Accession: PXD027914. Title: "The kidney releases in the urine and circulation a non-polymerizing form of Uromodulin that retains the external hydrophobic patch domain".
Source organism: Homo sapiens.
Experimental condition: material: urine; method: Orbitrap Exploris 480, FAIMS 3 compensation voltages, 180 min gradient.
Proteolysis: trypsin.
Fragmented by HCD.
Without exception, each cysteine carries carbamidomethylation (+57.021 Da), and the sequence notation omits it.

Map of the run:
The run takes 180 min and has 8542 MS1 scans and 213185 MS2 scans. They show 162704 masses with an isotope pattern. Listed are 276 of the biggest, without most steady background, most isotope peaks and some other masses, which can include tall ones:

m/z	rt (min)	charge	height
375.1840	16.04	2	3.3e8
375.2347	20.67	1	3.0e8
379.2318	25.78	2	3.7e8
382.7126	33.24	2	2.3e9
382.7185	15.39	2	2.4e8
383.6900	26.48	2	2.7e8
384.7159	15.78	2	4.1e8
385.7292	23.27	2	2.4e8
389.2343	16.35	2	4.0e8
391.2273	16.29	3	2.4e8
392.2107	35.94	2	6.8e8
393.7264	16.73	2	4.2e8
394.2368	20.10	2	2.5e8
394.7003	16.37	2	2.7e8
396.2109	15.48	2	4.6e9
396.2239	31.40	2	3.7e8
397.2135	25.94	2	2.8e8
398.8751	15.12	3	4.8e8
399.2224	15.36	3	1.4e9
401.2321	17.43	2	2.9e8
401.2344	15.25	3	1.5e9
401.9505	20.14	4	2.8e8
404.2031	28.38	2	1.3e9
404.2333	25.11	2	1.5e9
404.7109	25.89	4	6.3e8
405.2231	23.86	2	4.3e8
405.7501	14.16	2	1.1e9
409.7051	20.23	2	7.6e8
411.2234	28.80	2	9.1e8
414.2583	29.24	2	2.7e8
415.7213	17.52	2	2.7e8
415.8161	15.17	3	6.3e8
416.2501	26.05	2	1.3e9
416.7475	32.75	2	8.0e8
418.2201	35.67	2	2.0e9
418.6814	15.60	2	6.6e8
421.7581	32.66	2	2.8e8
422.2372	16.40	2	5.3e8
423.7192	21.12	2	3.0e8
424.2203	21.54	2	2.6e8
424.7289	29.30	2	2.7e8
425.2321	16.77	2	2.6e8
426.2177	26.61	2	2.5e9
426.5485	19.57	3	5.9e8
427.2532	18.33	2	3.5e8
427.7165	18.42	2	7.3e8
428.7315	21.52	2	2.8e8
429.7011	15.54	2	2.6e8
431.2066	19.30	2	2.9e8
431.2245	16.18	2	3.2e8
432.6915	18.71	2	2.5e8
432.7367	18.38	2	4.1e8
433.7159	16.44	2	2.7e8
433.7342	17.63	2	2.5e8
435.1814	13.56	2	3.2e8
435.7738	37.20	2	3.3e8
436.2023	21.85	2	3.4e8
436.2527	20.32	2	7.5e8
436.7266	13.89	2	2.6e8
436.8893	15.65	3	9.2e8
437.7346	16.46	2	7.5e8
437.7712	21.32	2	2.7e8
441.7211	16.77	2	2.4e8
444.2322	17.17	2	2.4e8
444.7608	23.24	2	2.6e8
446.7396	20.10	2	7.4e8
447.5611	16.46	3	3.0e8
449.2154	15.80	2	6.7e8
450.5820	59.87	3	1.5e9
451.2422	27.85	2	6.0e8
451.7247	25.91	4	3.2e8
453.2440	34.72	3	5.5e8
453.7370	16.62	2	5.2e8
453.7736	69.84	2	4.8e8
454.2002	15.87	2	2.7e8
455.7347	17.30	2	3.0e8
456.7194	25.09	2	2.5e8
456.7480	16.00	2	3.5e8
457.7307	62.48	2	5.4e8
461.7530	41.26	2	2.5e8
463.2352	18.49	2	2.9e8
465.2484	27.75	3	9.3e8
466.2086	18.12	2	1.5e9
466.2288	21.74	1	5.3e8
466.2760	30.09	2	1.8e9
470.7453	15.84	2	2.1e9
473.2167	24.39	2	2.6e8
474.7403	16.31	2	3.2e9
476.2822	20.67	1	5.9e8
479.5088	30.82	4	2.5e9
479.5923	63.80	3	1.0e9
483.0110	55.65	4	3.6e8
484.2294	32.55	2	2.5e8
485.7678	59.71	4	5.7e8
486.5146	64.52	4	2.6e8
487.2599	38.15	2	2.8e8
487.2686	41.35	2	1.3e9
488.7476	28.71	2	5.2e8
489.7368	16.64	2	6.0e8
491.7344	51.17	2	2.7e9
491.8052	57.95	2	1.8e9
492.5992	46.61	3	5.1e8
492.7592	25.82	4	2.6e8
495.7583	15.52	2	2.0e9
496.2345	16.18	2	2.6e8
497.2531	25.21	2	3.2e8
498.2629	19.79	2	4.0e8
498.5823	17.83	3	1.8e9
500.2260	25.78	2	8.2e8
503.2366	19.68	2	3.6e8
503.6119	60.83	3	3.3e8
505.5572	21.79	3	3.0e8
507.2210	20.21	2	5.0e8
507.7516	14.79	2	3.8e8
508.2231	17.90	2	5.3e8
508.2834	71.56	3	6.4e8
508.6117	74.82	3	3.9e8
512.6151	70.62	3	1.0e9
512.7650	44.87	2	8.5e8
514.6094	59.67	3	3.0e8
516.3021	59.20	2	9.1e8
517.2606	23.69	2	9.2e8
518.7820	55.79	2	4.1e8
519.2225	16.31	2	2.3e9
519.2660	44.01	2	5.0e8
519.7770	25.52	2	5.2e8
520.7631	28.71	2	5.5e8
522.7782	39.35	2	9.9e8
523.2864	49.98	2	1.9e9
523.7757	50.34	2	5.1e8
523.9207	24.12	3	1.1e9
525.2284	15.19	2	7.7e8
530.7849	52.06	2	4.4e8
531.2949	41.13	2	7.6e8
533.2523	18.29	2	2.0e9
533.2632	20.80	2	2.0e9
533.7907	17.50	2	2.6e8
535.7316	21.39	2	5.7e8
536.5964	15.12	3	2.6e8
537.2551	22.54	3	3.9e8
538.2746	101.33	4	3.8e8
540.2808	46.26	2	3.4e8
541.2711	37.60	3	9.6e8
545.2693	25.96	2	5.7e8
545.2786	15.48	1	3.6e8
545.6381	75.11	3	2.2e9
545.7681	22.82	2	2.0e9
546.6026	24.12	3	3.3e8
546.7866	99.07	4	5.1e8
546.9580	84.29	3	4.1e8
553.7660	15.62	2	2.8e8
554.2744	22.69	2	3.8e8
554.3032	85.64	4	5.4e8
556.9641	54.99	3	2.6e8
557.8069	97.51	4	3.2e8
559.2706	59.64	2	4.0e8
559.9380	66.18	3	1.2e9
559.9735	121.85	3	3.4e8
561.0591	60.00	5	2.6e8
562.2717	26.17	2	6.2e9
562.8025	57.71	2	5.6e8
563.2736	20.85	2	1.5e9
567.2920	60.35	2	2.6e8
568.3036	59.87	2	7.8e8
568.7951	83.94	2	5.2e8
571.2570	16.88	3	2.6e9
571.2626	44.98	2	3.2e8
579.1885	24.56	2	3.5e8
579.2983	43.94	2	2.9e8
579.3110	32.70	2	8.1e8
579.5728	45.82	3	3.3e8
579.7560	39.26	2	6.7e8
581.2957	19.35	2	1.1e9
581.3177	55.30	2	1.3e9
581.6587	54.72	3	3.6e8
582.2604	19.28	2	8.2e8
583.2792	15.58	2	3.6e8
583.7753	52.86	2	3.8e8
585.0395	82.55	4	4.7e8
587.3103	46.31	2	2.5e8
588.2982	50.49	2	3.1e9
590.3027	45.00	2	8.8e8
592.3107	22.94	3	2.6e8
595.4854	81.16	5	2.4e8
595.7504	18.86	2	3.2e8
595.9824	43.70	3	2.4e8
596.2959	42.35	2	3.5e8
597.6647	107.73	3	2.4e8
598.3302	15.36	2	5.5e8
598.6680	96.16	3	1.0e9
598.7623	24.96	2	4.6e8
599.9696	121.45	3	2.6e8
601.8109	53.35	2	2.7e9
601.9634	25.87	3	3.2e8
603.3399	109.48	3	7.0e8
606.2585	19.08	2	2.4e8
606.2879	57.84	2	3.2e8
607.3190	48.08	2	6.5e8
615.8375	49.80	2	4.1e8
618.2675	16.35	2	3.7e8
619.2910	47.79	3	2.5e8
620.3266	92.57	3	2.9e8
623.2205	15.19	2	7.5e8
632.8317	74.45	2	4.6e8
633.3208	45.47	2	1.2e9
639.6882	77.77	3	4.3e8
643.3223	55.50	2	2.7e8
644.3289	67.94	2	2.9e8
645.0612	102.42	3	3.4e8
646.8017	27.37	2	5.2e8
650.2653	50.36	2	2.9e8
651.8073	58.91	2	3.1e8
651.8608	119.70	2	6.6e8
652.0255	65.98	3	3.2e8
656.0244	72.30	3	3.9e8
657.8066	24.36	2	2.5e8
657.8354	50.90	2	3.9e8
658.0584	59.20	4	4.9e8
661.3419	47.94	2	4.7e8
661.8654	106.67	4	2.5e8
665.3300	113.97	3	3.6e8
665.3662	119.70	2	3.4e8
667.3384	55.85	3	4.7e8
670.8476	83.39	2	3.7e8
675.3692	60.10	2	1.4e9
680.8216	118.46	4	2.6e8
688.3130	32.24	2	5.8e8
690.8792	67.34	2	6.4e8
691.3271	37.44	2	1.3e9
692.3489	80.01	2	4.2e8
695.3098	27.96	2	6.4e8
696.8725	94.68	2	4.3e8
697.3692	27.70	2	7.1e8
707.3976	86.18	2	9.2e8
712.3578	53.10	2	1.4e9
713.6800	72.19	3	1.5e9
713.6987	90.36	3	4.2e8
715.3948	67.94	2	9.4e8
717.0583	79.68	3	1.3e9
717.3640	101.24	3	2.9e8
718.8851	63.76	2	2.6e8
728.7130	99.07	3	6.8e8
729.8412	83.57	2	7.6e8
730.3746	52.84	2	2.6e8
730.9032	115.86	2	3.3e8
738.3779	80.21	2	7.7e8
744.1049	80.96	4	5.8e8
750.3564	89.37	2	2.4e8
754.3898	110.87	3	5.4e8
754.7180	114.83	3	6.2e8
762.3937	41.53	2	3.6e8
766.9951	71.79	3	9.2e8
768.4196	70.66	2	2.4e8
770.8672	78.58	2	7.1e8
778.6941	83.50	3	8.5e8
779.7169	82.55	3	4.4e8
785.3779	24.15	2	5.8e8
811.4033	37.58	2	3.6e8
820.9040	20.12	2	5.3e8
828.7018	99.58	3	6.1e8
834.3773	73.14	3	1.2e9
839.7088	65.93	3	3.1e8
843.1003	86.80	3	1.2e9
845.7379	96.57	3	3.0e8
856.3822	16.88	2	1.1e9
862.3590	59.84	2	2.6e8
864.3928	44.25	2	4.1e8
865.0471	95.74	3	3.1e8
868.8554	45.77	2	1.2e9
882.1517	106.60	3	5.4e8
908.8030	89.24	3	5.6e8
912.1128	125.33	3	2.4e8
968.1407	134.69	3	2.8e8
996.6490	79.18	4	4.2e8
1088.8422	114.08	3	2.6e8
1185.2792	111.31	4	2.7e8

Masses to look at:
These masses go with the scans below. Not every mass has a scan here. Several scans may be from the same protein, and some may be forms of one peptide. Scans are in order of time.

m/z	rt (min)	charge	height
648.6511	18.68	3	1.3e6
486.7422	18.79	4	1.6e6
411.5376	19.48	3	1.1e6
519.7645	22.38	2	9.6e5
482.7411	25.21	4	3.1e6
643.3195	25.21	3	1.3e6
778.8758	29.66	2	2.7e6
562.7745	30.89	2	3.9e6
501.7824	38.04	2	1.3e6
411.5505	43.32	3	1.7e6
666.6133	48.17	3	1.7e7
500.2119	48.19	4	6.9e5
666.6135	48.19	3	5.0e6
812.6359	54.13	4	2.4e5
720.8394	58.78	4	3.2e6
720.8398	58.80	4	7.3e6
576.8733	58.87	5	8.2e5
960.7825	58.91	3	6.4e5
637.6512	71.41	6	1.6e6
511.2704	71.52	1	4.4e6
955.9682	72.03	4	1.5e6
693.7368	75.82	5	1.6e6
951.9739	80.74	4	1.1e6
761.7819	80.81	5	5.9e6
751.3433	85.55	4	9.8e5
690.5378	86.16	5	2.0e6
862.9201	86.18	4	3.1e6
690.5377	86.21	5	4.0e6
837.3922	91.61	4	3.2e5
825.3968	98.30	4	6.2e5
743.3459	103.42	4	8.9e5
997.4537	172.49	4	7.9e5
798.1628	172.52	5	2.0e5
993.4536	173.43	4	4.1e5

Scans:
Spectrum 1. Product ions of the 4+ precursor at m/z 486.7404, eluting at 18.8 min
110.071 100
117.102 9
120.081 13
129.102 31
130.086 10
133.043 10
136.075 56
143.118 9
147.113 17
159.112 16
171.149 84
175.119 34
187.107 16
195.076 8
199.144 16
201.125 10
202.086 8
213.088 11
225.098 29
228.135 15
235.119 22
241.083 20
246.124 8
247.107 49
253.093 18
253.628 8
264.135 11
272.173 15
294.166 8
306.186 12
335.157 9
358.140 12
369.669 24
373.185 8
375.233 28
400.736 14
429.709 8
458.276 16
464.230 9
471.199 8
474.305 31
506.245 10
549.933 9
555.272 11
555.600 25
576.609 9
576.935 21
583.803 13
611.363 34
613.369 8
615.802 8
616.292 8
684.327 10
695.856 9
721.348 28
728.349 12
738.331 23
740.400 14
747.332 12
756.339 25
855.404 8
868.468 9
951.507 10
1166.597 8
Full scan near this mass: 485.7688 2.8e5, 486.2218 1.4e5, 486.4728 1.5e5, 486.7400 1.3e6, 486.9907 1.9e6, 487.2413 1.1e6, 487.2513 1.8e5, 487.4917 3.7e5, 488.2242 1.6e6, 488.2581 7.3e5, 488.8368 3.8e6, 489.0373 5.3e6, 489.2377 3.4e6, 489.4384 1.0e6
Likeliest peptide: VVQYSHSQM[Oxidation]QEHVSLR (prob. 99%)
Source protein: Collagen alpha-1(VI) chain (COL6A1, P12109)
Fragment ions:
- 110.071: imm H
- 136.075: imm Y
- 171.149: a2
- 175.119: y1
- 199.144: b2
- 306.186: y5++
- 375.233: y3
- 474.305: y4
- 583.803: y10-CH4SO++
- 611.363: y5
- 615.802: y10++
- 684.327: y11++
- 740.400: y6
- 868.468: y7
- 951.507: y8-CH4SO
- 1166.597: y10-CH4SO

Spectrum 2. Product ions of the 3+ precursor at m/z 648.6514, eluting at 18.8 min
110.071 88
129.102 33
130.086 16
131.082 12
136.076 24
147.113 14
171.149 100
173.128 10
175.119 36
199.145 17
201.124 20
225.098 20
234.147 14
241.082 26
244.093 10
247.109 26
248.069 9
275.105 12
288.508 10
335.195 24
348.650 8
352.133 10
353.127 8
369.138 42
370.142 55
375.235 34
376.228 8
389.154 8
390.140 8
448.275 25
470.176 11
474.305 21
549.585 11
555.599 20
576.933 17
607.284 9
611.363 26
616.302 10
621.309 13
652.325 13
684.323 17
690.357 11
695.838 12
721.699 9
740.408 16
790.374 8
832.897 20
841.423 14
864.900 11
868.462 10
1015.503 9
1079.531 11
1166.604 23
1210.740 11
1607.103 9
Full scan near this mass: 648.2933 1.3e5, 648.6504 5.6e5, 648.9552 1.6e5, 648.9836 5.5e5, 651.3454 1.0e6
The same neutral mass as scan 1, at another charge and at about the same time. The peaks in common include scan 1's b2, y1, y3, y4, y5, y6, y7 and y11++.
Likeliest peptide: VVQYSHSQM[Oxidation]QEHVSLR (prob. 99%)
Source protein: Collagen alpha-1(VI) chain (COL6A1, P12109)
Fragment ions:
- 110.071: imm H
- 136.076: imm Y
- 171.149: a2
- 175.119: y1
- 199.145: b2
- 375.235: y3
- 474.305: y4
- 607.284: y10-NH3++
- 611.363: y5
- 684.323: y11++
- 740.408: y6
- 864.900: y14-NH3++
- 868.462: y7
- 1015.503: y8

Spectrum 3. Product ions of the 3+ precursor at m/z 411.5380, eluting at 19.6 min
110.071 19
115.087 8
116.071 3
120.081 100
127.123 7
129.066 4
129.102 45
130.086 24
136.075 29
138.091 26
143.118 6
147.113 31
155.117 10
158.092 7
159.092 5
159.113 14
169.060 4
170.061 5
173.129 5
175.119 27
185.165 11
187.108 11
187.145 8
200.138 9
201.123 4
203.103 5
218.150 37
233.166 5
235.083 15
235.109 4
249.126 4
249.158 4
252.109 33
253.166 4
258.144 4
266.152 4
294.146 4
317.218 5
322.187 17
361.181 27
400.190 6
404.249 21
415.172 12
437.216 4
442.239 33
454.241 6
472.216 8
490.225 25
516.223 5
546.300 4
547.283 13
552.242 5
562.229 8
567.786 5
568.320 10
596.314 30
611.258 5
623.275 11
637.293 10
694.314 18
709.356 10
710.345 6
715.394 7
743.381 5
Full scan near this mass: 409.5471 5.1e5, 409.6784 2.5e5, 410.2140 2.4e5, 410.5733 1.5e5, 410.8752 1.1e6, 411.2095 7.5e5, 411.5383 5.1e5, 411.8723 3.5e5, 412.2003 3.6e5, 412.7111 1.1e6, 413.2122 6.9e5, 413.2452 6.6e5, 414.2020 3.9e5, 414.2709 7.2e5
Likeliest peptide: LRGDPGFEGER (prob. 99%)
Source protein: Collagen alpha-1(VI) chain (COL6A1, P12109)
Fragment ions:
- 120.081: imm F
- 158.092: y1-NH3
- 175.119: y1
- 253.166: b2-NH3
- 361.181: y3
- 442.239: b4
- 472.216: y4-H2O
- 490.225: y4
- 568.320: a6
- 596.314: b6
- 637.293: y5
- 694.314: y6
- 743.381: b7

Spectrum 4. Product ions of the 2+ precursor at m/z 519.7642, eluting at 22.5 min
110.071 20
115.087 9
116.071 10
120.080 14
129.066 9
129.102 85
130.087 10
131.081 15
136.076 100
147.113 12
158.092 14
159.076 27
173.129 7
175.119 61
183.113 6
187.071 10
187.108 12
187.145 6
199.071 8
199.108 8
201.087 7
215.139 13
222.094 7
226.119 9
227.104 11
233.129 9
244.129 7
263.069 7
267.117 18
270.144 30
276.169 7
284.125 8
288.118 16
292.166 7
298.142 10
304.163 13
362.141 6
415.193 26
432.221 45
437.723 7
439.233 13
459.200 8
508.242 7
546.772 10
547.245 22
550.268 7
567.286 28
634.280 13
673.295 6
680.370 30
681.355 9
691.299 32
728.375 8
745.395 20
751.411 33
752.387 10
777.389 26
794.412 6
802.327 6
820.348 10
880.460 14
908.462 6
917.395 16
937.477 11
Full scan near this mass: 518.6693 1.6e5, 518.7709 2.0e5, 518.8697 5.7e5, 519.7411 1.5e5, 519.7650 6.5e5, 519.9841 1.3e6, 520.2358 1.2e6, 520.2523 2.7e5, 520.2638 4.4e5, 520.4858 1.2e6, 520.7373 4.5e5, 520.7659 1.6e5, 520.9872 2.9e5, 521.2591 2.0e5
Likeliest peptide: TGEALQYTR (prob. 99%)
Source protein: Collagen alpha-1(VI) chain (COL6A1, P12109)
Fragment ions:
- 131.081: a2
- 136.076: imm Y
- 158.092: y1-NH3
- 159.076: b2
- 175.119: y1
- 276.169: y2
- 288.118: b3
- 432.221: y7-NH3++
- 439.233: y3
- 550.268: y4-NH3
- 567.286: y4
- 680.370: y5
- 751.411: y6
- 880.460: y7
- 937.477: y8

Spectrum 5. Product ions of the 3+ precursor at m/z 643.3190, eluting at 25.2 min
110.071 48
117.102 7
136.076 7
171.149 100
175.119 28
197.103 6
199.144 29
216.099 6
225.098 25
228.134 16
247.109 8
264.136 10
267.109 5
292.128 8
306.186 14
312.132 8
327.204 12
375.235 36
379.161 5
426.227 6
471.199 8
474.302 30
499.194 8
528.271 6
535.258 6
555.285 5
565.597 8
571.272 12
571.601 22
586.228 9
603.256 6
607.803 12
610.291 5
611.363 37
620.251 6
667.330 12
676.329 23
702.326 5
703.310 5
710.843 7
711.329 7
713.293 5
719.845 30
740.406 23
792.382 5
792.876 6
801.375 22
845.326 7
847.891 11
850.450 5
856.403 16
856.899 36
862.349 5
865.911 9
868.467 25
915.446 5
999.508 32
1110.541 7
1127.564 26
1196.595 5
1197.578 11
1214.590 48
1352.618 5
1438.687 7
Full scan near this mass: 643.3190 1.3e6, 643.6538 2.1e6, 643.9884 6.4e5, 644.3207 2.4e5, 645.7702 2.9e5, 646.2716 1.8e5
Relative to scan 2, the neutral mass is about 16.00 Da lighter. Shared peaks include that scan's b2, y1, y3, y4, y5, y6 and y7. Moved by the same mass, divided by the ion's charge: scan 2's y8 to 999.508, y11++ to 676.329.
Likeliest peptide: VVQYSHSQMQEHVSLR (prob. 99%)
Source protein: Collagen alpha-1(VI) chain (COL6A1, P12109)
Fragment ions:
- 110.071: imm H
- 136.076: imm Y
- 171.149: a2
- 175.119: y1
- 197.103: internal-SH-CO
- 199.144: b2
- 216.099: internal-SQ
- 225.098: internal-SH
- 228.134: internal-VQ
- 264.136: internal-QY-CO
- 267.109: internal-EH
- 292.128: internal-QY
- 306.186: y5++
- 312.132: internal-SHS
- 327.204: b3
- 375.235: y3
- 379.161: internal-QYS
- 426.227: y7-NH3++
- 474.302: y4
- 555.285: y9-H2O++
- 607.803: y10++
- 611.363: y5
- 667.330: y11-H2O++
- 676.329: y11++
- 710.843: y12-H2O++
- 711.329: y12-NH3++
- 719.845: y12++
- 740.406: y6
- 792.382: y13-H2O++
- 792.876: y13-NH3++
- 850.450: y7-H2O
- 856.403: y14-H2O++
- 856.899: y14-NH3++
- 868.467: y7
- 999.508: y8
- 1110.541: y9-NH3
- 1127.564: y9
- 1196.595: y10-H2O
- 1197.578: y10-NH3
- 1214.590: y10
- 1438.687: y12

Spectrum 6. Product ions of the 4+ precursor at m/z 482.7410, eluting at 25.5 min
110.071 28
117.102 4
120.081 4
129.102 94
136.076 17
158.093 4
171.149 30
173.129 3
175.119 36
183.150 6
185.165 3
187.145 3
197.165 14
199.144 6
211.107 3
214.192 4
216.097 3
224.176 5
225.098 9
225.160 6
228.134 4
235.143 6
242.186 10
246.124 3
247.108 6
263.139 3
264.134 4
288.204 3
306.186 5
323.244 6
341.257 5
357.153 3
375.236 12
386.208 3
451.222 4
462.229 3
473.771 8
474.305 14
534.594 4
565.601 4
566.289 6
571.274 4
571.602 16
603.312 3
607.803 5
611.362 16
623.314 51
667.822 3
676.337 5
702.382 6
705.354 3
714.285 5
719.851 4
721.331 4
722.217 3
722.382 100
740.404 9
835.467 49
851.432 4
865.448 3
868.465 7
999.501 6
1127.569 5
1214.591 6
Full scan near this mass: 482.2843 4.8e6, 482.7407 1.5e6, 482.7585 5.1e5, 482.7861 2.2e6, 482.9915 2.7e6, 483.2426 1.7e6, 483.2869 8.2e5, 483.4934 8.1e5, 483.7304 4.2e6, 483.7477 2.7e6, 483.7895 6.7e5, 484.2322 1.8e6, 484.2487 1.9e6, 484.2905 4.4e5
Same neutral mass as scan 5, in a different charge state and at about the same time. Recurring here: scan 5's y6, y7, y8, y9, y10, y10++, y11++ and y12++.
Likeliest peptide: VVQYSHSQMQEHVSLR (prob. 99%)
Source protein: Collagen alpha-1(VI) chain (COL6A1, P12109)
Fragment ions:
- 110.071: imm H
- 136.076: imm Y
- 158.093: y1-NH3
- 171.149: a2
- 175.119: y1
- 199.144: b2
- 216.097: internal-SQ
- 225.098: internal-SH
- 228.134: internal-VQ
- 288.204: y2
- 306.186: y5++
- 375.236: y3
- 451.222: y11+++
- 474.305: y4
- 534.594: y13+++
- 607.803: y10++
- 611.362: y5
- 667.822: y11-NH3++
- 676.337: y11++
- 719.851: y12++
- 722.382: y6-H2O
- 740.404: y6
- 851.432: y7-NH3
- 868.465: y7
- 999.501: y8
- 1127.569: y9
- 1214.591: y10

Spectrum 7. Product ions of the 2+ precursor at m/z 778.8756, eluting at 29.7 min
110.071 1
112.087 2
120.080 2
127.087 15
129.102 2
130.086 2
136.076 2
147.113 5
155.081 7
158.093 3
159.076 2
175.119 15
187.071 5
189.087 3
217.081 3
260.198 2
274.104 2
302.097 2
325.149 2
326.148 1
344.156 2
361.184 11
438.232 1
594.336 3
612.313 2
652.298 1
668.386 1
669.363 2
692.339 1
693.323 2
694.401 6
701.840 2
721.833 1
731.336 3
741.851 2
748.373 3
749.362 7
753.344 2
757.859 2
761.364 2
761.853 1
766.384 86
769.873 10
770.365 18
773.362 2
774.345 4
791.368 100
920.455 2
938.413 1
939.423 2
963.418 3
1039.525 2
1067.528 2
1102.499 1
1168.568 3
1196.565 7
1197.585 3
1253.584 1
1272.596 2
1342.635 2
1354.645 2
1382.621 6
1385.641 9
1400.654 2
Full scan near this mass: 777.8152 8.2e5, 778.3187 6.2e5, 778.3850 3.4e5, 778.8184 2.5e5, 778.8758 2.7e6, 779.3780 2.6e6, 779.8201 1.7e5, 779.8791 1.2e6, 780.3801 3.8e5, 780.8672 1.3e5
Compared with scan 3, the neutral mass is about 324.14 Da heavier. The peaks in common include scan 3's y1 and y3. Shifted by that mass: scan 3's b4 to 766.384 (b8 here), b6 to 920.455 (b10 here), b7 to 1067.528 (b11 here).
Likeliest peptide: GPP[Oxidation]GLRGDPGFEGER (prob. 75%)
Source protein: Collagen alpha-1(VI) chain (COL6A1, P12109), if the peptide is right
Fragment ions:
- 112.087: imm R-NH3
- 120.080: imm F
- 127.087: a2
- 155.081: b2
- 158.093: y1-NH3
- 159.076: internal-EG-CO
- 175.119: y1
- 187.071: internal-EG
- 325.149: b4
- 344.156: y3-NH3
- 361.184: y3
- 438.232: b5
- 594.336: b6
- 612.313: internal-P[Oxidation]GLRGD
- 693.323: y13-NH3++
- 701.840: y13++
- 741.851: y14-NH3++
- 748.373: b8-H2O
- 749.362: b8-NH3
- 766.384: b8
- 769.873: precursor-H2O++
- 770.365: precursor-NH3++
- 773.362: y7-H2O
- 774.345: y7-NH3
- 791.368: y7
- 920.455: b10
- 963.418: y9
- 1039.525: a11
- 1067.528: b11
- 1102.499: y10-NH3
- 1168.568: a12
- 1196.565: b12
- 1253.584: b13
- 1272.596: y12-NH3
- 1354.645: a14
- 1382.621: b14
- 1385.641: y13-NH3

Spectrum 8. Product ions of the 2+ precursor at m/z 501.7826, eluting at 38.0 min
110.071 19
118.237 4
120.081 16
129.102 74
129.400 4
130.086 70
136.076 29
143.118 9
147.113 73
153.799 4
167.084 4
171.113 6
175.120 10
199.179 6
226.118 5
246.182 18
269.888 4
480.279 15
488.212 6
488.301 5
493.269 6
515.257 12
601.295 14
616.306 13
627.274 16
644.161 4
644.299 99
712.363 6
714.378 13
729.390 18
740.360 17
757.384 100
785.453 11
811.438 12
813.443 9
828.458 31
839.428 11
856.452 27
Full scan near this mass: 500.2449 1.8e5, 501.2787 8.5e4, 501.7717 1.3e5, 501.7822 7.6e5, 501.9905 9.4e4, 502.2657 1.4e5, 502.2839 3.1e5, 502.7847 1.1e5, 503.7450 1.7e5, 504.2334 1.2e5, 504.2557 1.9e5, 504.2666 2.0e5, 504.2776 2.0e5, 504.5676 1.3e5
Likeliest peptide: [Carbamyl]-LSRDELVK (prob. 90%)
Source protein: Collagen alpha-1(VI) chain (COL6A1, P12109)
Fragment ions:
- 129.102: a1
- 130.086: y1-NH3
- 147.113: y1
- 226.118: b2-H2O
- 246.182: y2
- 488.212: internal-SRDE
- 493.269: precursor-NH3++
- 515.257: b4
- 616.306: a5
- 627.274: b5-NH3
- 644.299: b5
- 729.390: a6
- 740.360: b6-NH3
- 757.384: b6
- 828.458: y7-H2O
- 839.428: b7-NH3
- 856.452: b7

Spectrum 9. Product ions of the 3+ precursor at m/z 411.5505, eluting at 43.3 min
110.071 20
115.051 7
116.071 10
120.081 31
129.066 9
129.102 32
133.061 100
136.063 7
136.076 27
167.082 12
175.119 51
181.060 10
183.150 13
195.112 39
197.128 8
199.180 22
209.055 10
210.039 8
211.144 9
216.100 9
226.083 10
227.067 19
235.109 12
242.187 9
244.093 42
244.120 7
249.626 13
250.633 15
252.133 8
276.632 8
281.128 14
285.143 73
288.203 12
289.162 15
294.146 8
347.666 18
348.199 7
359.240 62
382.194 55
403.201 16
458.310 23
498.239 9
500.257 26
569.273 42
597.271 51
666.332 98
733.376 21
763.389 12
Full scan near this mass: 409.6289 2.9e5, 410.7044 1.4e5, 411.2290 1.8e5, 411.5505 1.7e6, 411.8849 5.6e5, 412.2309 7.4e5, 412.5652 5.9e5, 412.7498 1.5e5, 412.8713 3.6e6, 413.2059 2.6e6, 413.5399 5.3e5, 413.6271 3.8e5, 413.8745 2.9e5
Likeliest peptide: DQLLPPS[Dehydrated]PNNR (prob. 90%)
Source protein: Collagen alpha-1(VI) chain (COL6A1, P12109)
Fragment ions:
- 167.082: internal-PS[Dehydrated]
- 175.119: y1
- 183.150: internal-LP-CO
- 195.112: internal-PP
- 211.144: internal-LP
- 216.100: a2
- 226.083: b2-H2O
- 227.067: b2-NH3
- 244.093: b2
- 250.633: y4++
- 276.632: y5-NH3++
- 285.143: y5++
- 289.162: y2
- 382.194: y7++
- 403.201: y3
- 500.257: y4
- 569.273: y5
- 666.332: y6
- 733.376: b7
- 763.389: y7

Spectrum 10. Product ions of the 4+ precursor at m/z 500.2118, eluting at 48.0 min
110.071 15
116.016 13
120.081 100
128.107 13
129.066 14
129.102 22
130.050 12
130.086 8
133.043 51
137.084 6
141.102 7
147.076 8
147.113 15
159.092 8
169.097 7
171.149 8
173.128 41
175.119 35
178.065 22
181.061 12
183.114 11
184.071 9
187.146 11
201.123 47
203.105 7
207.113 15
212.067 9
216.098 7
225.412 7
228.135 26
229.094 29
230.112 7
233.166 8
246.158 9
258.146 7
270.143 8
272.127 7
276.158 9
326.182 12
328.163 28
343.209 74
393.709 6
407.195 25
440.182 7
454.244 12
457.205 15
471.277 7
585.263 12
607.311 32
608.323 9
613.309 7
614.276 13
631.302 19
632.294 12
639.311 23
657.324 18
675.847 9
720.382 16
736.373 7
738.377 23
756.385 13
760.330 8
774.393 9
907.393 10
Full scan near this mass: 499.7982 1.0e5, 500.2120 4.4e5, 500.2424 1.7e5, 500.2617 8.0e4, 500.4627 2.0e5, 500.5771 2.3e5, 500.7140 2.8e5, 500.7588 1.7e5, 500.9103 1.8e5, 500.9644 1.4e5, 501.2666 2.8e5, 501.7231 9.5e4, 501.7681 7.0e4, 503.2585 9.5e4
Likeliest peptide: NNVEQVCCSFECQPAR (prob. 99%)
Source protein: Collagen alpha-1(VI) chain (COL6A1, P12109)
Fragment ions:
- 120.081: imm F
- 133.043: imm C(cam)
- 175.119: y1
- 212.067: b2-NH3
- 229.094: b2
- 246.158: y2
- 326.182: y3-NH3
- 328.163: b3
- 343.209: y3
- 440.182: b4-NH3
- 454.244: y4-NH3
- 457.205: b4
- 585.263: b5
- 614.276: y5-NH3
- 631.302: y5
- 760.330: y6

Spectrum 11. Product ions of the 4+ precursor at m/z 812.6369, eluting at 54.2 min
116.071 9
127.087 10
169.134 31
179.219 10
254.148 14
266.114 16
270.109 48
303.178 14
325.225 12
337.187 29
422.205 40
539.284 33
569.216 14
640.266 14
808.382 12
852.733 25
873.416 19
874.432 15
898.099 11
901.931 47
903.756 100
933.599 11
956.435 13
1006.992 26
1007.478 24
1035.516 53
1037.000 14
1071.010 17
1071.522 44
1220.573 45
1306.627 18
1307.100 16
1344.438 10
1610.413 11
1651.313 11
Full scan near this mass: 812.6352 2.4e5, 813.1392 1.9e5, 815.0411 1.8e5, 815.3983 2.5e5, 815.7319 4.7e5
Likeliest peptide: EGPVGVPGDP[Oxidation]GEAGPIGP[Oxidation]KGYRGDEGPPGSEGAR (prob. 25%); or EGPVGVPGDP[Oxidation]GEAGPIGPKGYRGDEGPP[Oxidation]GSEGAR (prob. 10%)
Localization is not certain.
Source protein: Collagen alpha-1(VI) chain (COL6A1, P12109), if the peptide is right
Fragment ions (top candidate):
- 254.148: internal-GPV
- 266.114: b3-H2O
- 270.109: internal-PGD
- 303.178: y3
- 422.205: b5-H2O
- 539.284: b6
- 569.216: internal-PGDP[Oxidation]GE
- 808.382: b9
- 873.416: y17++
- 901.931: y18++
- 903.756: y28+++
- 956.435: y10
- 1006.992: y20++
- 1035.516: y21++
- 1071.010: y22++
- 1220.573: y25++
- 1306.627: y27++

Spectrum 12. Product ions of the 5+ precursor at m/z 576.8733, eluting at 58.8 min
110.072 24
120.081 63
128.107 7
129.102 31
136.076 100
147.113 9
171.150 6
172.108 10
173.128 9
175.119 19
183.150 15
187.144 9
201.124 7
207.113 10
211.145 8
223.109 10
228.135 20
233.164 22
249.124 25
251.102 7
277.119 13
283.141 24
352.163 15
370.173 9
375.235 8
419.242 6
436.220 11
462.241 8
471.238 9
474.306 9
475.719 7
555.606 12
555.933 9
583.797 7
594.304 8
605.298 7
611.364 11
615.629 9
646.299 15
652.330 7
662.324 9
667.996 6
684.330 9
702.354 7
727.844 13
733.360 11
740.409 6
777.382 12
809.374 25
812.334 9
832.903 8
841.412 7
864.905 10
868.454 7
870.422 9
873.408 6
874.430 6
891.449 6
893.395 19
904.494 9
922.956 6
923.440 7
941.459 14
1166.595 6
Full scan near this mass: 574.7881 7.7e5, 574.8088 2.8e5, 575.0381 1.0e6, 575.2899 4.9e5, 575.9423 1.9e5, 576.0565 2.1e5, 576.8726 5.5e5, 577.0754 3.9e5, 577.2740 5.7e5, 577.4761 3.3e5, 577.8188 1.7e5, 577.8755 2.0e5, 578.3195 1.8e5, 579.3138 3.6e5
Relative to scan 1, the neutral mass is about 936.40 Da heavier. The peaks in common include scan 1's y1, y3, y4, y5, y6, y7 and y11++.
Likeliest peptide: FEPGQSYAGVVQYSHSQM[Oxidation]QEHVSLR (prob. 99%)
Source protein: Collagen alpha-1(VI) chain (COL6A1, P12109)
Fragment ions:
- 110.072: imm H
- 120.081: imm F
- 136.076: imm Y
- 173.128: internal-SL-CO
- 175.119: y1
- 201.124: internal-SL
- 223.109: internal-SY-CO
- 228.135: internal-VQ
- 249.124: a2
- 251.102: internal-SY
- 277.119: b2
- 283.141: internal-PGQ
- 370.173: internal-PGQS
- 375.235: y3
- 474.306: y4
- 611.364: y5
- 615.629: y15+++
- 652.330: y11-CH4SO++
- 684.330: y11++
- 727.844: y12++
- 740.409: y6
- 777.382: y13-CH4SO++
- 809.374: y13++
- 841.412: y14-CH4SO++
- 868.454: y7
- 873.408: y14++
- 1166.595: y10-CH4SO

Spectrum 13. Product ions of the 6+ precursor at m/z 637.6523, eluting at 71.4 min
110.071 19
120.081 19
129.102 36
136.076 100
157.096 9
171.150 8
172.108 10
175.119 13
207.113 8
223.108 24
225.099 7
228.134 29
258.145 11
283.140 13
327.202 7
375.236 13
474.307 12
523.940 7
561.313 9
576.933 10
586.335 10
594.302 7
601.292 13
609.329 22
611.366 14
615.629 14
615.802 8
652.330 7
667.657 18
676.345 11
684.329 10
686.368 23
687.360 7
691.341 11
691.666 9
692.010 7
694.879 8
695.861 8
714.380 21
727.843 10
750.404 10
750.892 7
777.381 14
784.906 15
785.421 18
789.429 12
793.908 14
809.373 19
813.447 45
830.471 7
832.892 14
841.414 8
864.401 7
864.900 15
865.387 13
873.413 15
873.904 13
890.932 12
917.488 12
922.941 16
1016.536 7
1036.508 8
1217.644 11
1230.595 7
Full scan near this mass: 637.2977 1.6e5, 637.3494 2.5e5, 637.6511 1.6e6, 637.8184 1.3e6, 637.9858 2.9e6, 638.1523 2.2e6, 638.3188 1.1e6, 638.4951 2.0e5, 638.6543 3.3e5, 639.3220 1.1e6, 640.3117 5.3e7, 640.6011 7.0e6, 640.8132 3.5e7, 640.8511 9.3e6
Compared with scan 12, the neutral mass is about 940.54 Da heavier. Shared peaks include scan 12's y3, y4, y5, y11++, y12++, y13++, y14++ and y15+++. Moved by the same mass: scan 12's b2 to 1217.644 (b10 here).
Likeliest peptide: LSRDELVKFEPGQSYAGVVQYSHSQM[Oxidation]QEHVSLR (prob. 99%)
Source protein: Collagen alpha-1(VI) chain (COL6A1, P12109)
Fragment ions:
- 110.071: imm H
- 120.081: imm F
- 129.102: internal-GV-CO
- 136.076: imm Y
- 157.096: internal-GV
- 175.119: y1
- 225.099: internal-SH
- 228.134: internal-VQ
- 283.140: internal-PGQ
- 327.202: internal-VVQ
- 375.236: y3
- 474.307: y4
- 601.292: b5
- 609.329: b10++
- 611.366: y5
- 615.629: y15+++
- 615.802: y10++
- 652.330: y11-CH4SO++
- 667.657: y17+++
- 684.329: y11++
- 686.368: b12++
- 691.341: y18+++
- 714.380: b6
- 727.843: y12++
- 750.404: b13++
- 777.381: y13-CH4SO++
- 784.906: b14-H2O++
- 793.908: b14++
- 809.373: y13++
- 813.447: b7
- 864.401: y14-H2O++
- 864.900: y14-NH3++
- 873.413: y14++
- 922.941: y15++
- 1036.508: y18++
- 1217.644: b10
- 1230.595: y10

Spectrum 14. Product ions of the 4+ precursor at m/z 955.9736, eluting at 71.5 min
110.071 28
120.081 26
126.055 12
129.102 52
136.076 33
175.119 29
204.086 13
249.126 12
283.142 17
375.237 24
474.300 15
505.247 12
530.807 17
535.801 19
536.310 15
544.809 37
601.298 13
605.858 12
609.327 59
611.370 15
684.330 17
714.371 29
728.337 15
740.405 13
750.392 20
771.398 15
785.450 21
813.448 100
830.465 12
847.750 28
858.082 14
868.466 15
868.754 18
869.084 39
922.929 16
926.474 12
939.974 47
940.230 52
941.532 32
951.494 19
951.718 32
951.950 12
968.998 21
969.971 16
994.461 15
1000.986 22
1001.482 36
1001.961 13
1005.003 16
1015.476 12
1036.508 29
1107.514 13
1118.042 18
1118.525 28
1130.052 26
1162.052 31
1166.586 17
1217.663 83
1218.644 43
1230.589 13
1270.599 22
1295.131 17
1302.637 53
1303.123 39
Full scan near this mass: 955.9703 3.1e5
The same neutral mass as scan 13, in a different charge state and at about the same time. The peaks in common include scan 13's y1, y3, y4, y5, y10, y11++, y15++ and y18++.
Likeliest peptide: LSRDELVKFEPGQSYAGVVQYSHSQM[Oxidation]QEHVSLR (prob. 99%)
Source protein: Collagen alpha-1(VI) chain (COL6A1, P12109)
Fragment ions:
- 110.071: imm H
- 120.081: imm F
- 136.076: imm Y
- 175.119: y1
- 283.142: internal-PGQ
- 375.237: y3
- 474.300: y4
- 535.801: b9-H2O++
- 544.809: b9++
- 601.298: b5
- 609.327: b10++
- 611.370: y5
- 684.330: y11++
- 714.371: b6
- 740.405: y6
- 750.392: b13++
- 785.450: a7
- 813.448: b7
- 868.466: y7
- 868.754: y23+++
- 869.084: y23+++ 13C
- 922.929: y15++
- 939.974: precursor-CH4SO++++
- 940.230: precursor-CH4SO++++ 13C
- 941.532: b8
- 951.718: precursor-NH3++++
- 1000.986: y17++
- 1001.482: y17++ 13C
- 1036.508: y18++
- 1118.042: y19++
- 1166.586: y10-CH4SO
- 1217.663: b10
- 1230.589: y10
- 1302.637: y23++

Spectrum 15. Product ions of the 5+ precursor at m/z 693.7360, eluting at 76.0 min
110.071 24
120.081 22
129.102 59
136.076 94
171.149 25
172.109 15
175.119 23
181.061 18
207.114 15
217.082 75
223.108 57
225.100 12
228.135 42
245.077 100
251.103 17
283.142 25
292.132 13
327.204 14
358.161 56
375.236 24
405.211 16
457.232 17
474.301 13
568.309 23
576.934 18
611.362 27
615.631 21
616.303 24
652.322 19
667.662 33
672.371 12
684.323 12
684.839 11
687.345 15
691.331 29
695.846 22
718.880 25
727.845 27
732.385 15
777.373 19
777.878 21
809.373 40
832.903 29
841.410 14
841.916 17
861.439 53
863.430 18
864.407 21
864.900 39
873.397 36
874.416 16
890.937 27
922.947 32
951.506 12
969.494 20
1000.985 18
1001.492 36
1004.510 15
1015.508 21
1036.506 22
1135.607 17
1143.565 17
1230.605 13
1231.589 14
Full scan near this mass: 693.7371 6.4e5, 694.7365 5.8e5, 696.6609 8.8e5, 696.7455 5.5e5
Relative to scan 14, the neutral mass is about 356.22 Da lighter. The peaks in common include scan 14's y1, y3, y4, y5, y11++, y15++, y17++ and y18++. Shifted by that mass: scan 14's b5 to 245.077 (b2 here), b7 to 457.232 (b4 here), b10 to 861.439 (b7 here).
Likeliest peptide: DELVKFEPGQSYAGVVQYSHSQM[Oxidation]QEHVSLR (prob. 99%)
Source protein: Collagen alpha-1(VI) chain (COL6A1, P12109)
Fragment ions:
- 110.071: imm H
- 120.081: imm F
- 136.076: imm Y
- 175.119: y1
- 217.082: a2
- 223.108: internal-SY-CO
- 225.100: internal-SH
- 228.135: internal-VQ
- 245.077: b2
- 251.103: internal-SY
- 283.142: internal-PGQ
- 292.132: internal-QY
- 327.204: internal-VVQ
- 358.161: b3
- 375.236: y3
- 405.211: internal-KFE
- 457.232: b4
- 474.301: y4
- 568.309: b5-NH3
- 611.362: y5
- 615.631: y15+++
- 667.662: y17+++
- 684.323: y11++
- 691.331: y18+++
- 695.846: y12-CH4SO++
- 727.845: y12++
- 732.385: b6
- 777.373: y13-CH4SO++
- 777.878: y13-CH4SO++ 13C
- 809.373: y13++
- 841.410: y14-CH4SO++
- 841.916: y14-CH4SO++ 13C
- 861.439: b7
- 864.407: y14-H2O++
- 864.900: y14-NH3++
- 873.397: y14++
- 890.937: y15-CH4SO++
- 922.947: y15++
- 951.506: y8-CH4SO
- 1000.985: y17++
- 1001.492: y17++ 13C
- 1004.510: y18-CH4SO++
- 1015.508: b9
- 1036.506: y18++
- 1143.565: b10
- 1230.605: b11

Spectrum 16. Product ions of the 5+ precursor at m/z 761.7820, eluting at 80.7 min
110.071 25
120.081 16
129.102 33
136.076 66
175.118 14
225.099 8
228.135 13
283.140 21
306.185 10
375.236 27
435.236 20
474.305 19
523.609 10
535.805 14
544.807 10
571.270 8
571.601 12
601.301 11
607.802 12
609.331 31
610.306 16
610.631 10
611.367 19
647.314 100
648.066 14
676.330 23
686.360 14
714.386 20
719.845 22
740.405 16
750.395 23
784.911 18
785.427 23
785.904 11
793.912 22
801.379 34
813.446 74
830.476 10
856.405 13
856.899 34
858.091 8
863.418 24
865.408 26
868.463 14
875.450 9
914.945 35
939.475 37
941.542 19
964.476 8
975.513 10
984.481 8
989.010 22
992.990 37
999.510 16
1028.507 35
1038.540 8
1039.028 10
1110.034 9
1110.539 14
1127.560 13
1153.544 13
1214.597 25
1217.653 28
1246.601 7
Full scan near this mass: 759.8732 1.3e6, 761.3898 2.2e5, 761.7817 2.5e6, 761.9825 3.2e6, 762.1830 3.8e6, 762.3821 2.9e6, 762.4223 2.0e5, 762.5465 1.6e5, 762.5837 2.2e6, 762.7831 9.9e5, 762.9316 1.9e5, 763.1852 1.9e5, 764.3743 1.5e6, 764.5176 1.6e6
Relative to scan 14, the neutral mass is about 15.99 Da lighter. Shared peaks include that scan's b10++, b13++, y1, y3, y4, y5, y6 and y7. Shifted by that mass, divided by the ion's charge: scan 14's y10 to 1214.597, y11++ to 676.330, y15++ to 914.945, y17++ to 992.990, y18++ to 1028.507.
Likeliest peptide: LSRDELVKFEPGQSYAGVVQYSHSQMQEHVSLR (prob. 99%)
Source protein: Collagen alpha-1(VI) chain (COL6A1, P12109)
Fragment ions:
- 110.071: imm H
- 120.081: imm F
- 136.076: imm Y
- 175.118: y1
- 225.099: internal-SH
- 228.135: internal-VQ
- 283.140: internal-PGQ
- 306.185: y5++
- 375.236: y3
- 474.305: y4
- 535.805: b9-H2O++
- 544.807: b9++
- 601.301: b5
- 607.802: y10++
- 609.331: b10++
- 610.306: y15+++
- 611.367: y5
- 676.330: y11++
- 686.360: b12++
- 714.386: b6
- 719.845: y12++
- 740.405: y6
- 750.395: b13++
- 784.911: b14-H2O++
- 793.912: b14++
- 801.379: y13++
- 813.446: b7
- 856.405: y14-H2O++
- 856.899: y14-NH3++
- 863.418: y23+++
- 865.408: y14++
- 868.463: y7
- 875.450: b15++
- 914.945: y15++
- 939.475: b17++
- 941.542: b8
- 964.476: y16++
- 984.481: y17-NH3++
- 989.010: b18++
- 992.990: y17++
- 999.510: y8
- 1028.507: y18++
- 1038.540: b19++
- 1110.034: y19++
- 1110.539: y9-NH3
- 1127.560: y9
- 1153.544: y20++
- 1214.597: y10
- 1217.653: b10

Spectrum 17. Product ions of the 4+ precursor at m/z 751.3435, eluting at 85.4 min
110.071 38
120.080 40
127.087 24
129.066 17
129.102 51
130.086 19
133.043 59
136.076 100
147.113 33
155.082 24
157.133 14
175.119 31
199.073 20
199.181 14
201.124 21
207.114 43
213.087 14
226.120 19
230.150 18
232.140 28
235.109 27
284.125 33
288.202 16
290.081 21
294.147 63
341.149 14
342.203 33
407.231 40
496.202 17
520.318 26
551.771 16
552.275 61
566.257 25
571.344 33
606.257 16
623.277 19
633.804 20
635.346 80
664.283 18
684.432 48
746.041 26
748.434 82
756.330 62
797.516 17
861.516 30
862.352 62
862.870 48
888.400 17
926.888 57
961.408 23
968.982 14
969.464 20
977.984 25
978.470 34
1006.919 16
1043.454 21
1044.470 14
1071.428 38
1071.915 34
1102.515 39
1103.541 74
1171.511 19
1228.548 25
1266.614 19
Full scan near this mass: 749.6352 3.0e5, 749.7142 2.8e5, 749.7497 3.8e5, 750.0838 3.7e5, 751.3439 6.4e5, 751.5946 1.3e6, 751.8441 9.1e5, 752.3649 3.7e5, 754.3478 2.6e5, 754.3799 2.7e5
Likeliest peptide: GPEGPQGP[Oxidation]P[Oxidation]GHQGP[Oxidation]P[Oxidation]GPDECEILDIIM[Oxidation]K (prob. 50%); or GPEGPQGP[Oxidation]P[Oxidation]GHQGPP[Oxidation]GP[Oxidation]DECEILDIIM[Oxidation]K (prob. 15%)
Localization is not certain.
Source protein: Collagen alpha-1(VI) chain (COL6A1, P12109), if the peptide is right
Fragment ions (top candidate):
- 110.071: imm H
- 127.087: a2
- 129.102: y1-H2O
- 130.086: y1-NH3
- 133.043: imm C(cam)
- 147.113: y1
- 155.082: b2
- 230.150: y2-CH4SO
- 284.125: b3
- 294.147: y2
- 341.149: b4
- 342.203: internal-ILD
- 407.231: y3
- 496.202: internal-P[Oxidation]P[Oxidation]GPD
- 520.318: y4
- 566.257: b6
- 571.344: y5-CH4SO
- 606.257: b7-NH3
- 623.277: b7
- 635.346: y5
- 684.432: y6-CH4SO
- 748.434: y6
- 756.330: b16++
- 797.516: y7-CH4SO
- 861.516: y7
- 888.400: b10-H2O
- 926.888: b19++
- 1006.919: b20++
- 1043.454: b11
- 1071.428: b21++
- 1171.511: b12
- 1228.548: b13

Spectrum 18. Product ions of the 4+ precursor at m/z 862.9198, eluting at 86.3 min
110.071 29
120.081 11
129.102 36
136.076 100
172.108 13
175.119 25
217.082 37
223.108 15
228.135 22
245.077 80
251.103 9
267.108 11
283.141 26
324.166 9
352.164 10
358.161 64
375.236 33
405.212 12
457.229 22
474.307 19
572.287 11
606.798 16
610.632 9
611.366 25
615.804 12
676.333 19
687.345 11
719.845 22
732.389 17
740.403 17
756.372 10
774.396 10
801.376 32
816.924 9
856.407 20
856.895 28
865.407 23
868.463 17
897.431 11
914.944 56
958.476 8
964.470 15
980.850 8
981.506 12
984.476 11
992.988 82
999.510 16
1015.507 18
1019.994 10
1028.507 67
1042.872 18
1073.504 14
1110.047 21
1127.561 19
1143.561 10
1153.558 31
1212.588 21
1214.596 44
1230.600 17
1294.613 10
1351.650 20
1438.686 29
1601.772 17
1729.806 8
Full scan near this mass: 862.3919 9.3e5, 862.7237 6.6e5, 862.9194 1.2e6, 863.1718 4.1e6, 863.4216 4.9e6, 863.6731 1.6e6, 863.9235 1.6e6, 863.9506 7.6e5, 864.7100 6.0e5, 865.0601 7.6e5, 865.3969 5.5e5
Compared with scan 15, this peptide measures about 15.99 Da lighter. Recurring here: scan 15's b6, b9, b10, b11, y1, y3, y4 and y5. Moved by the same mass, divided by the ion's charge: that scan's y11++ to 676.333, y12++ to 719.845, y13++ to 801.376, y14++ to 865.407, y15++ to 914.944.
Likeliest peptide: DELVKFEPGQSYAGVVQYSHSQMQEHVSLR (prob. 99%)
Source protein: Collagen alpha-1(VI) chain (COL6A1, P12109)
Fragment ions:
- 110.071: imm H
- 120.081: imm F
- 136.076: imm Y
- 175.119: y1
- 217.082: a2
- 223.108: internal-SY-CO
- 228.135: internal-VQ
- 245.077: b2
- 251.103: internal-SY
- 267.108: internal-EH
- 283.141: internal-PGQ
- 324.166: internal-HVS
- 358.161: b3
- 375.236: y3
- 405.212: internal-KFE
- 457.229: b4
- 474.307: y4
- 572.287: b10++
- 606.798: b11-H2O++
- 611.366: y5
- 615.804: b11++
- 676.333: y11++
- 719.845: y12++
- 732.389: b6
- 740.403: y6
- 801.376: y13++
- 856.407: y14-H2O++
- 856.895: y14-NH3++
- 865.407: y14++
- 868.463: y7
- 914.944: y15++
- 964.470: y16++
- 981.506: y8-H2O
- 984.476: y17-NH3++
- 992.988: y17++
- 999.510: y8
- 1015.507: b9
- 1019.994: y18-NH3++
- 1028.507: y18++
- 1110.047: y19++
- 1127.561: y9
- 1143.561: b10
- 1153.558: y20++
- 1212.588: b11-H2O
- 1214.596: y10
- 1230.600: b11
- 1294.613: y23++
- 1351.650: y11
- 1438.686: y12
- 1729.806: y14

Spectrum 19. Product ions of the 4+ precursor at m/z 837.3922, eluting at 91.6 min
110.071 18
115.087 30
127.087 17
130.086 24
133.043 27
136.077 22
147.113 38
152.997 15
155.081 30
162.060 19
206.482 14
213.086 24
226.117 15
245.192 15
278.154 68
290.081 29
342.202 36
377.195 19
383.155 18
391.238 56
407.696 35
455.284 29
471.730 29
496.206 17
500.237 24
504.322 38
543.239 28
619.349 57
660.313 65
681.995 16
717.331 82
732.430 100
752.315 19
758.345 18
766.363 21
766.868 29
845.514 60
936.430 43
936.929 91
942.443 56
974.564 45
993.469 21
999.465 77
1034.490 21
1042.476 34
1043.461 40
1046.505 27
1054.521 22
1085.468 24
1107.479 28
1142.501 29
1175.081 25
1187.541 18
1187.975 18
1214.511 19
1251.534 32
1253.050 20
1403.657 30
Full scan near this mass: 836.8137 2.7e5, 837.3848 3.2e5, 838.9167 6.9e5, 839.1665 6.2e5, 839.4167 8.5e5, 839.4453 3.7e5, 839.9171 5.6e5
Likeliest peptide: GYRGPEGPQGPP[Oxidation]GHQGP[Oxidation]P[Oxidation]GPDECEILDIIMK (prob. 60%); or GYRGPEGPQGP[Oxidation]P[Oxidation]GHQGPP[Oxidation]GPDECEILDIIMK (prob. 5%)
Localization is not certain.
Source protein: Collagen alpha-1(VI) chain (COL6A1, P12109), if the peptide is right
Fragment ions (top candidate):
- 110.071: imm H
- 127.087: internal-GP-CO
- 130.086: y1-NH3
- 133.043: imm C(cam)
- 136.077: imm Y
- 147.113: y1
- 155.081: internal-GP
- 213.086: internal-PD
- 226.117: internal-PQ
- 278.154: y2
- 290.081: internal-EC
- 342.202: internal-ILD
- 377.195: b3
- 383.155: internal-P[Oxidation]GPD
- 391.238: y3
- 407.696: b8++
- 455.284: internal-ILDI
- 471.730: b9++
- 496.206: internal-P[Oxidation]P[Oxidation]GPD
- 500.237: b10++
- 504.322: y4
- 619.349: y5
- 660.313: b6
- 717.331: b7
- 732.430: y6
- 766.363: b15++
- 766.868: y13++
- 845.514: y7
- 936.430: b19++
- 936.929: b19++ 13C
- 942.443: b9
- 974.564: y8
- 999.465: b10
- 1042.476: b21++
- 1251.534: b24++
- 1403.657: b14

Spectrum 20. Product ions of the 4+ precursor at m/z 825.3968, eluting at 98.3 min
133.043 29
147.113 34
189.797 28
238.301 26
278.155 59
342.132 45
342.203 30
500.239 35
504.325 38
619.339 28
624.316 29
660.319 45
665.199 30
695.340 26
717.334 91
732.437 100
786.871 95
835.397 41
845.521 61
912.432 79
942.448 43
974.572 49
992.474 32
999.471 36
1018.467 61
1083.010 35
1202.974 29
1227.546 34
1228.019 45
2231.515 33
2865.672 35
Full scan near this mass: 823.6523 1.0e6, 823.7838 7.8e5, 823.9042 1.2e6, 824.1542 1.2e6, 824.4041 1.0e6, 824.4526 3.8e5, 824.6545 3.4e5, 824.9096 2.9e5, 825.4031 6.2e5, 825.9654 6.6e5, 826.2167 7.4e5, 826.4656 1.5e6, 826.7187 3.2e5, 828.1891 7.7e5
Likeliest peptide: GYRGPEGPQGPPGHQGPPGPDECEILDIIMK (prob. 99%)
Source protein: Collagen alpha-1(VI) chain (COL6A1, P12109)
Fragment ions:
- 133.043: imm C(cam)
- 147.113: y1
- 278.155: y2
- 342.132: internal-PDE
- 342.203: internal-ILD
- 500.239: b10++
- 504.325: y4
- 619.339: y5
- 660.319: b6
- 717.334: b7
- 732.437: y6
- 786.871: b16++
- 835.397: b17++
- 845.521: y7
- 912.432: b19++
- 942.448: b9
- 974.572: y8
- 999.471: b10
- 1018.467: b21++
- 1083.010: b22++
- 1227.546: b24++

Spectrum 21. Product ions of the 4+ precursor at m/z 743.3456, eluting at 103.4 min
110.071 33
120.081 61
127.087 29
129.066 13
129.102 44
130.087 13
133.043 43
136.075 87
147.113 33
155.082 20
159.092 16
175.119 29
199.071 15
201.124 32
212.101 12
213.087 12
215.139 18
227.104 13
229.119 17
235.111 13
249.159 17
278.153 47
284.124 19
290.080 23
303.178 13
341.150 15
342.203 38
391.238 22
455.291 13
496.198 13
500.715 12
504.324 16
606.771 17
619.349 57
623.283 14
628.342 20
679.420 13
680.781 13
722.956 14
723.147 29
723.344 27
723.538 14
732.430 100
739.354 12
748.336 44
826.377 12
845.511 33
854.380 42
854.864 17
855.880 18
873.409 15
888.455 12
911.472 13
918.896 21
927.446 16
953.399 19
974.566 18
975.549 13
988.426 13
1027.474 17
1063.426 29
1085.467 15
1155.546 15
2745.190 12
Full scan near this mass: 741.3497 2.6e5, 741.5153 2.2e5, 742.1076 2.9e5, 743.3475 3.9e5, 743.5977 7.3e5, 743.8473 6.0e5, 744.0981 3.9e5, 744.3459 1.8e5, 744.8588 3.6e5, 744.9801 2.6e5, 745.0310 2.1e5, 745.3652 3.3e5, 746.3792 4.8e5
Compared with scan 20, this peptide measures about 328.20 Da lighter. Recurring here: that scan's y1, y2, y4, y5, y6, y7 and y8. Shifted by that mass, divided by the ion's charge: that scan's b19++ to 748.336 (b16++ here), b21++ to 854.380 (b18++ here), b22++ to 918.896 (b19++ here), b24++ to 1063.426 (b21++ here).
Likeliest peptide: GPEGPQGPP[Oxidation]GHQGP[Oxidation]P[Oxidation]GPDECEILDIIMK (prob. 55%); or GPEGPQGPP[Oxidation]GHQGPP[Oxidation]GP[Oxidation]DECEILDIIMK (prob. 10%)
Localization is not certain.
Source protein: Collagen alpha-1(VI) chain (COL6A1, P12109), if the peptide is right
Fragment ions (top candidate):
- 110.071: imm H
- 127.087: a2
- 129.102: y1-H2O
- 130.087: y1-NH3
- 133.043: imm C(cam)
- 147.113: y1
- 155.082: b2
- 201.124: internal-LD-CO
- 213.087: internal-PD
- 227.104: internal-PE
- 229.119: internal-LD
- 278.153: y2
- 284.124: b3
- 290.080: internal-EC
- 341.150: b4
- 342.203: internal-ILD
- 391.238: y3
- 455.291: internal-ILDI
- 504.324: y4
- 606.771: b13++
- 619.349: y5
- 623.283: b7
- 732.430: y6
- 748.336: b16++
- 845.511: y7
- 854.380: b18++
- 918.896: b19++
- 974.566: y8
- 1027.474: b11
- 1063.426: b21++

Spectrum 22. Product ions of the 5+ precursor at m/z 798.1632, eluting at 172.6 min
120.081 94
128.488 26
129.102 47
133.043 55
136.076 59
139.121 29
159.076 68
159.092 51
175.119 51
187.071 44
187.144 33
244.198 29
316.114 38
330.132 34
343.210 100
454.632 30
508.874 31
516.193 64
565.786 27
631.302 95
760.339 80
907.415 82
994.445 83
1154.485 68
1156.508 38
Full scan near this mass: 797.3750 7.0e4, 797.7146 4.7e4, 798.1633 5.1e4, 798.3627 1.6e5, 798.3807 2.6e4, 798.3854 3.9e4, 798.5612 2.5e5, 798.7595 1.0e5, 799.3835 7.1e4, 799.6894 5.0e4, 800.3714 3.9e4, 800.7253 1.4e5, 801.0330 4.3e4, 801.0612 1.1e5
Relative to scan 10, the neutral mass is about 1988.96 Da heavier. Recurring here: that scan's y1, y3, y5 and y6.
Likeliest peptide: DAEEAISQTIDTIVDM[Oxidation]IKNNVEQVCCSFECQPAR (prob. 90%)
Source protein: Collagen alpha-1(VI) chain (COL6A1, P12109)
Fragment ions:
- 120.081: imm F
- 133.043: imm C(cam)
- 159.076: a2
- 175.119: y1
- 187.071: b2
- 316.114: b3
- 330.132: internal-AEE
- 343.210: y3
- 516.193: b5
- 631.302: y5
- 760.339: y6
- 907.415: y7
- 994.445: y8
- 1154.485: y9
- 1156.508: b11-NH3

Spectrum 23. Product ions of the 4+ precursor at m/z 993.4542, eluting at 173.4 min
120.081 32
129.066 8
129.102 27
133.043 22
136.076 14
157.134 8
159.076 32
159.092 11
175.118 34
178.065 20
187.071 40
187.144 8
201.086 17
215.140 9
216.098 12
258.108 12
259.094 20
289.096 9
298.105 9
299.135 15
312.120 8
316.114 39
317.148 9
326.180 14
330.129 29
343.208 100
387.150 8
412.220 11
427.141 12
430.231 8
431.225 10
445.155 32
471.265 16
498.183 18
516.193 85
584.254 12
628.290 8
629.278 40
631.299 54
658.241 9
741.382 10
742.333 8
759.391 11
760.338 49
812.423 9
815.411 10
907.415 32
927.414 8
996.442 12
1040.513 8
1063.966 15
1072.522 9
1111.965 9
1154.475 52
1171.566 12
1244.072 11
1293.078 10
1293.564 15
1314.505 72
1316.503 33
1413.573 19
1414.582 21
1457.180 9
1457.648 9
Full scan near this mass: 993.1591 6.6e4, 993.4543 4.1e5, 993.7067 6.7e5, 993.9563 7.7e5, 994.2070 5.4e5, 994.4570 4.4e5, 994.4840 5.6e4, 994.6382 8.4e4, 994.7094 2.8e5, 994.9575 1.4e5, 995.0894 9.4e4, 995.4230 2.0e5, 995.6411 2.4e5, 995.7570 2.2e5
Compared with scan 22, this peptide measures about 15.99 Da lighter. Shared peaks include scan 22's b3, b5, y1, y3, y5, y6, y7 and y9.
Likeliest peptide: DAEEAISQTIDTIVDMIKNNVEQVCCSFECQPAR (prob. 90%)
Source protein: Collagen alpha-1(VI) chain (COL6A1, P12109)
Fragment ions:
- 120.081: imm F
- 133.043: imm C(cam)
- 159.076: a2
- 175.118: y1
- 187.071: b2
- 187.144: internal-TI-CO
- 201.086: internal-AE
- 215.140: internal-TI
- 216.098: internal-SQ
- 258.108: internal-EQ
- 259.094: internal-EE
- 289.096: internal-CQ
- 298.105: b3-H2O
- 299.135: internal-SQT-H2O
- 312.120: internal-AEE-H2O
- 316.114: b3
- 317.148: internal-SQT
- 326.180: y3-NH3
- 330.129: internal-AEE
- 343.208: y3
- 427.141: b4-H2O
- 430.231: internal-ISQT
- 445.155: b4
- 471.265: y4
- 498.183: b5-H2O
- 516.193: b5
- 629.278: b6
- 631.299: y5
- 742.333: y6-H2O
- 760.338: y6
- 907.415: y7
- 927.414: b9-H2O
- 1154.475: y9
- 1314.505: y10
- 1413.573: y11
- 1414.582: y11 13C

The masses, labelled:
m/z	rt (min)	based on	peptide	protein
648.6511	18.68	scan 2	VVQYSHSQM[Oxidation]QEHVSLR	COL6A1
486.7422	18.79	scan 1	VVQYSHSQM[Oxidation]QEHVSLR	COL6A1
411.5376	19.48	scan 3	LRGDPGFEGER	COL6A1
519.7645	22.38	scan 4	TGEALQYTR	COL6A1
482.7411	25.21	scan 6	VVQYSHSQMQEHVSLR	COL6A1
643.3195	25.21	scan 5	VVQYSHSQMQEHVSLR	COL6A1
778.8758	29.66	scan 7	GPP[Oxidation]GLRGDPGFEGER (uncertain)	COL6A1, if the peptide is right
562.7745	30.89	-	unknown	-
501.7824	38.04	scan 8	[Carbamyl]-LSRDELVK	COL6A1
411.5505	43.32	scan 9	DQLLPPS[Dehydrated]PNNR	COL6A1
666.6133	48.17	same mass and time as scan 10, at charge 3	NNVEQVCCSFECQPAR	COL6A1
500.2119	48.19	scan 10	NNVEQVCCSFECQPAR	COL6A1
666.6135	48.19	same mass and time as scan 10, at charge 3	NNVEQVCCSFECQPAR	COL6A1
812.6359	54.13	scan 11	EGPVGVPGDP[Oxidation]GEAGPIGP[Oxidation]KGYRGDEGPPGSEGAR (only a guess)	COL6A1, if the peptide is right
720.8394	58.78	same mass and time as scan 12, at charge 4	FEPGQSYAGVVQYSHSQM[Oxidation]QEHVSLR	COL6A1
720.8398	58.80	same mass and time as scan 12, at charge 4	FEPGQSYAGVVQYSHSQM[Oxidation]QEHVSLR	COL6A1
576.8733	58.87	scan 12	FEPGQSYAGVVQYSHSQM[Oxidation]QEHVSLR	COL6A1
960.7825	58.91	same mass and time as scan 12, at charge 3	FEPGQSYAGVVQYSHSQM[Oxidation]QEHVSLR	COL6A1
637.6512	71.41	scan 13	LSRDELVKFEPGQSYAGVVQYSHSQM[Oxidation]QEHVSLR	COL6A1
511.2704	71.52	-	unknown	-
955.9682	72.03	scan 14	LSRDELVKFEPGQSYAGVVQYSHSQM[Oxidation]QEHVSLR	COL6A1
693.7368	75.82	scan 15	DELVKFEPGQSYAGVVQYSHSQM[Oxidation]QEHVSLR	COL6A1
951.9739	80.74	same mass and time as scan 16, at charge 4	LSRDELVKFEPGQSYAGVVQYSHSQMQEHVSLR	COL6A1
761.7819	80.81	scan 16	LSRDELVKFEPGQSYAGVVQYSHSQMQEHVSLR	COL6A1
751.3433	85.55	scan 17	GPEGPQGP[Oxidation]P[Oxidation]GHQGP[Oxidation]P[Oxidation]GPDECEILDIIM[Oxidation]K (uncertain)	COL6A1, if the peptide is right
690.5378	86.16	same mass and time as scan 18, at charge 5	DELVKFEPGQSYAGVVQYSHSQMQEHVSLR	COL6A1
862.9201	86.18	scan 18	DELVKFEPGQSYAGVVQYSHSQMQEHVSLR	COL6A1
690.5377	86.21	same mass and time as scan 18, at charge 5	DELVKFEPGQSYAGVVQYSHSQMQEHVSLR	COL6A1
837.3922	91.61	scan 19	GYRGPEGPQGPP[Oxidation]GHQGP[Oxidation]P[Oxidation]GPDECEILDIIMK (uncertain)	COL6A1, if the peptide is right
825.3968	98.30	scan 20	GYRGPEGPQGPPGHQGPPGPDECEILDIIMK	COL6A1
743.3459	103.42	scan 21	GPEGPQGPP[Oxidation]GHQGP[Oxidation]P[Oxidation]GPDECEILDIIMK (uncertain)	COL6A1, if the peptide is right
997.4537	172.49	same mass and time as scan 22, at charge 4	DAEEAISQTIDTIVDM[Oxidation]IKNNVEQVCCSFECQPAR	COL6A1
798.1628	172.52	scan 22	DAEEAISQTIDTIVDM[Oxidation]IKNNVEQVCCSFECQPAR	COL6A1
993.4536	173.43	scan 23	DAEEAISQTIDTIVDMIKNNVEQVCCSFECQPAR	COL6A1

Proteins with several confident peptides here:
- Scans 1, 2, 3, 4, 5, 6, 8, 9, 10, 12, 13, 14, 15, 16, 18, 20, 22 and 23: 11 peptides of Collagen alpha-1(VI) chain (COL6A1, P12109). These scans cover residues 223-256, 261-271, 572-602, 645-677 and 703-722 of its 1028 residues. Scans 7, 11, 17, 19 and 21 may belong here too.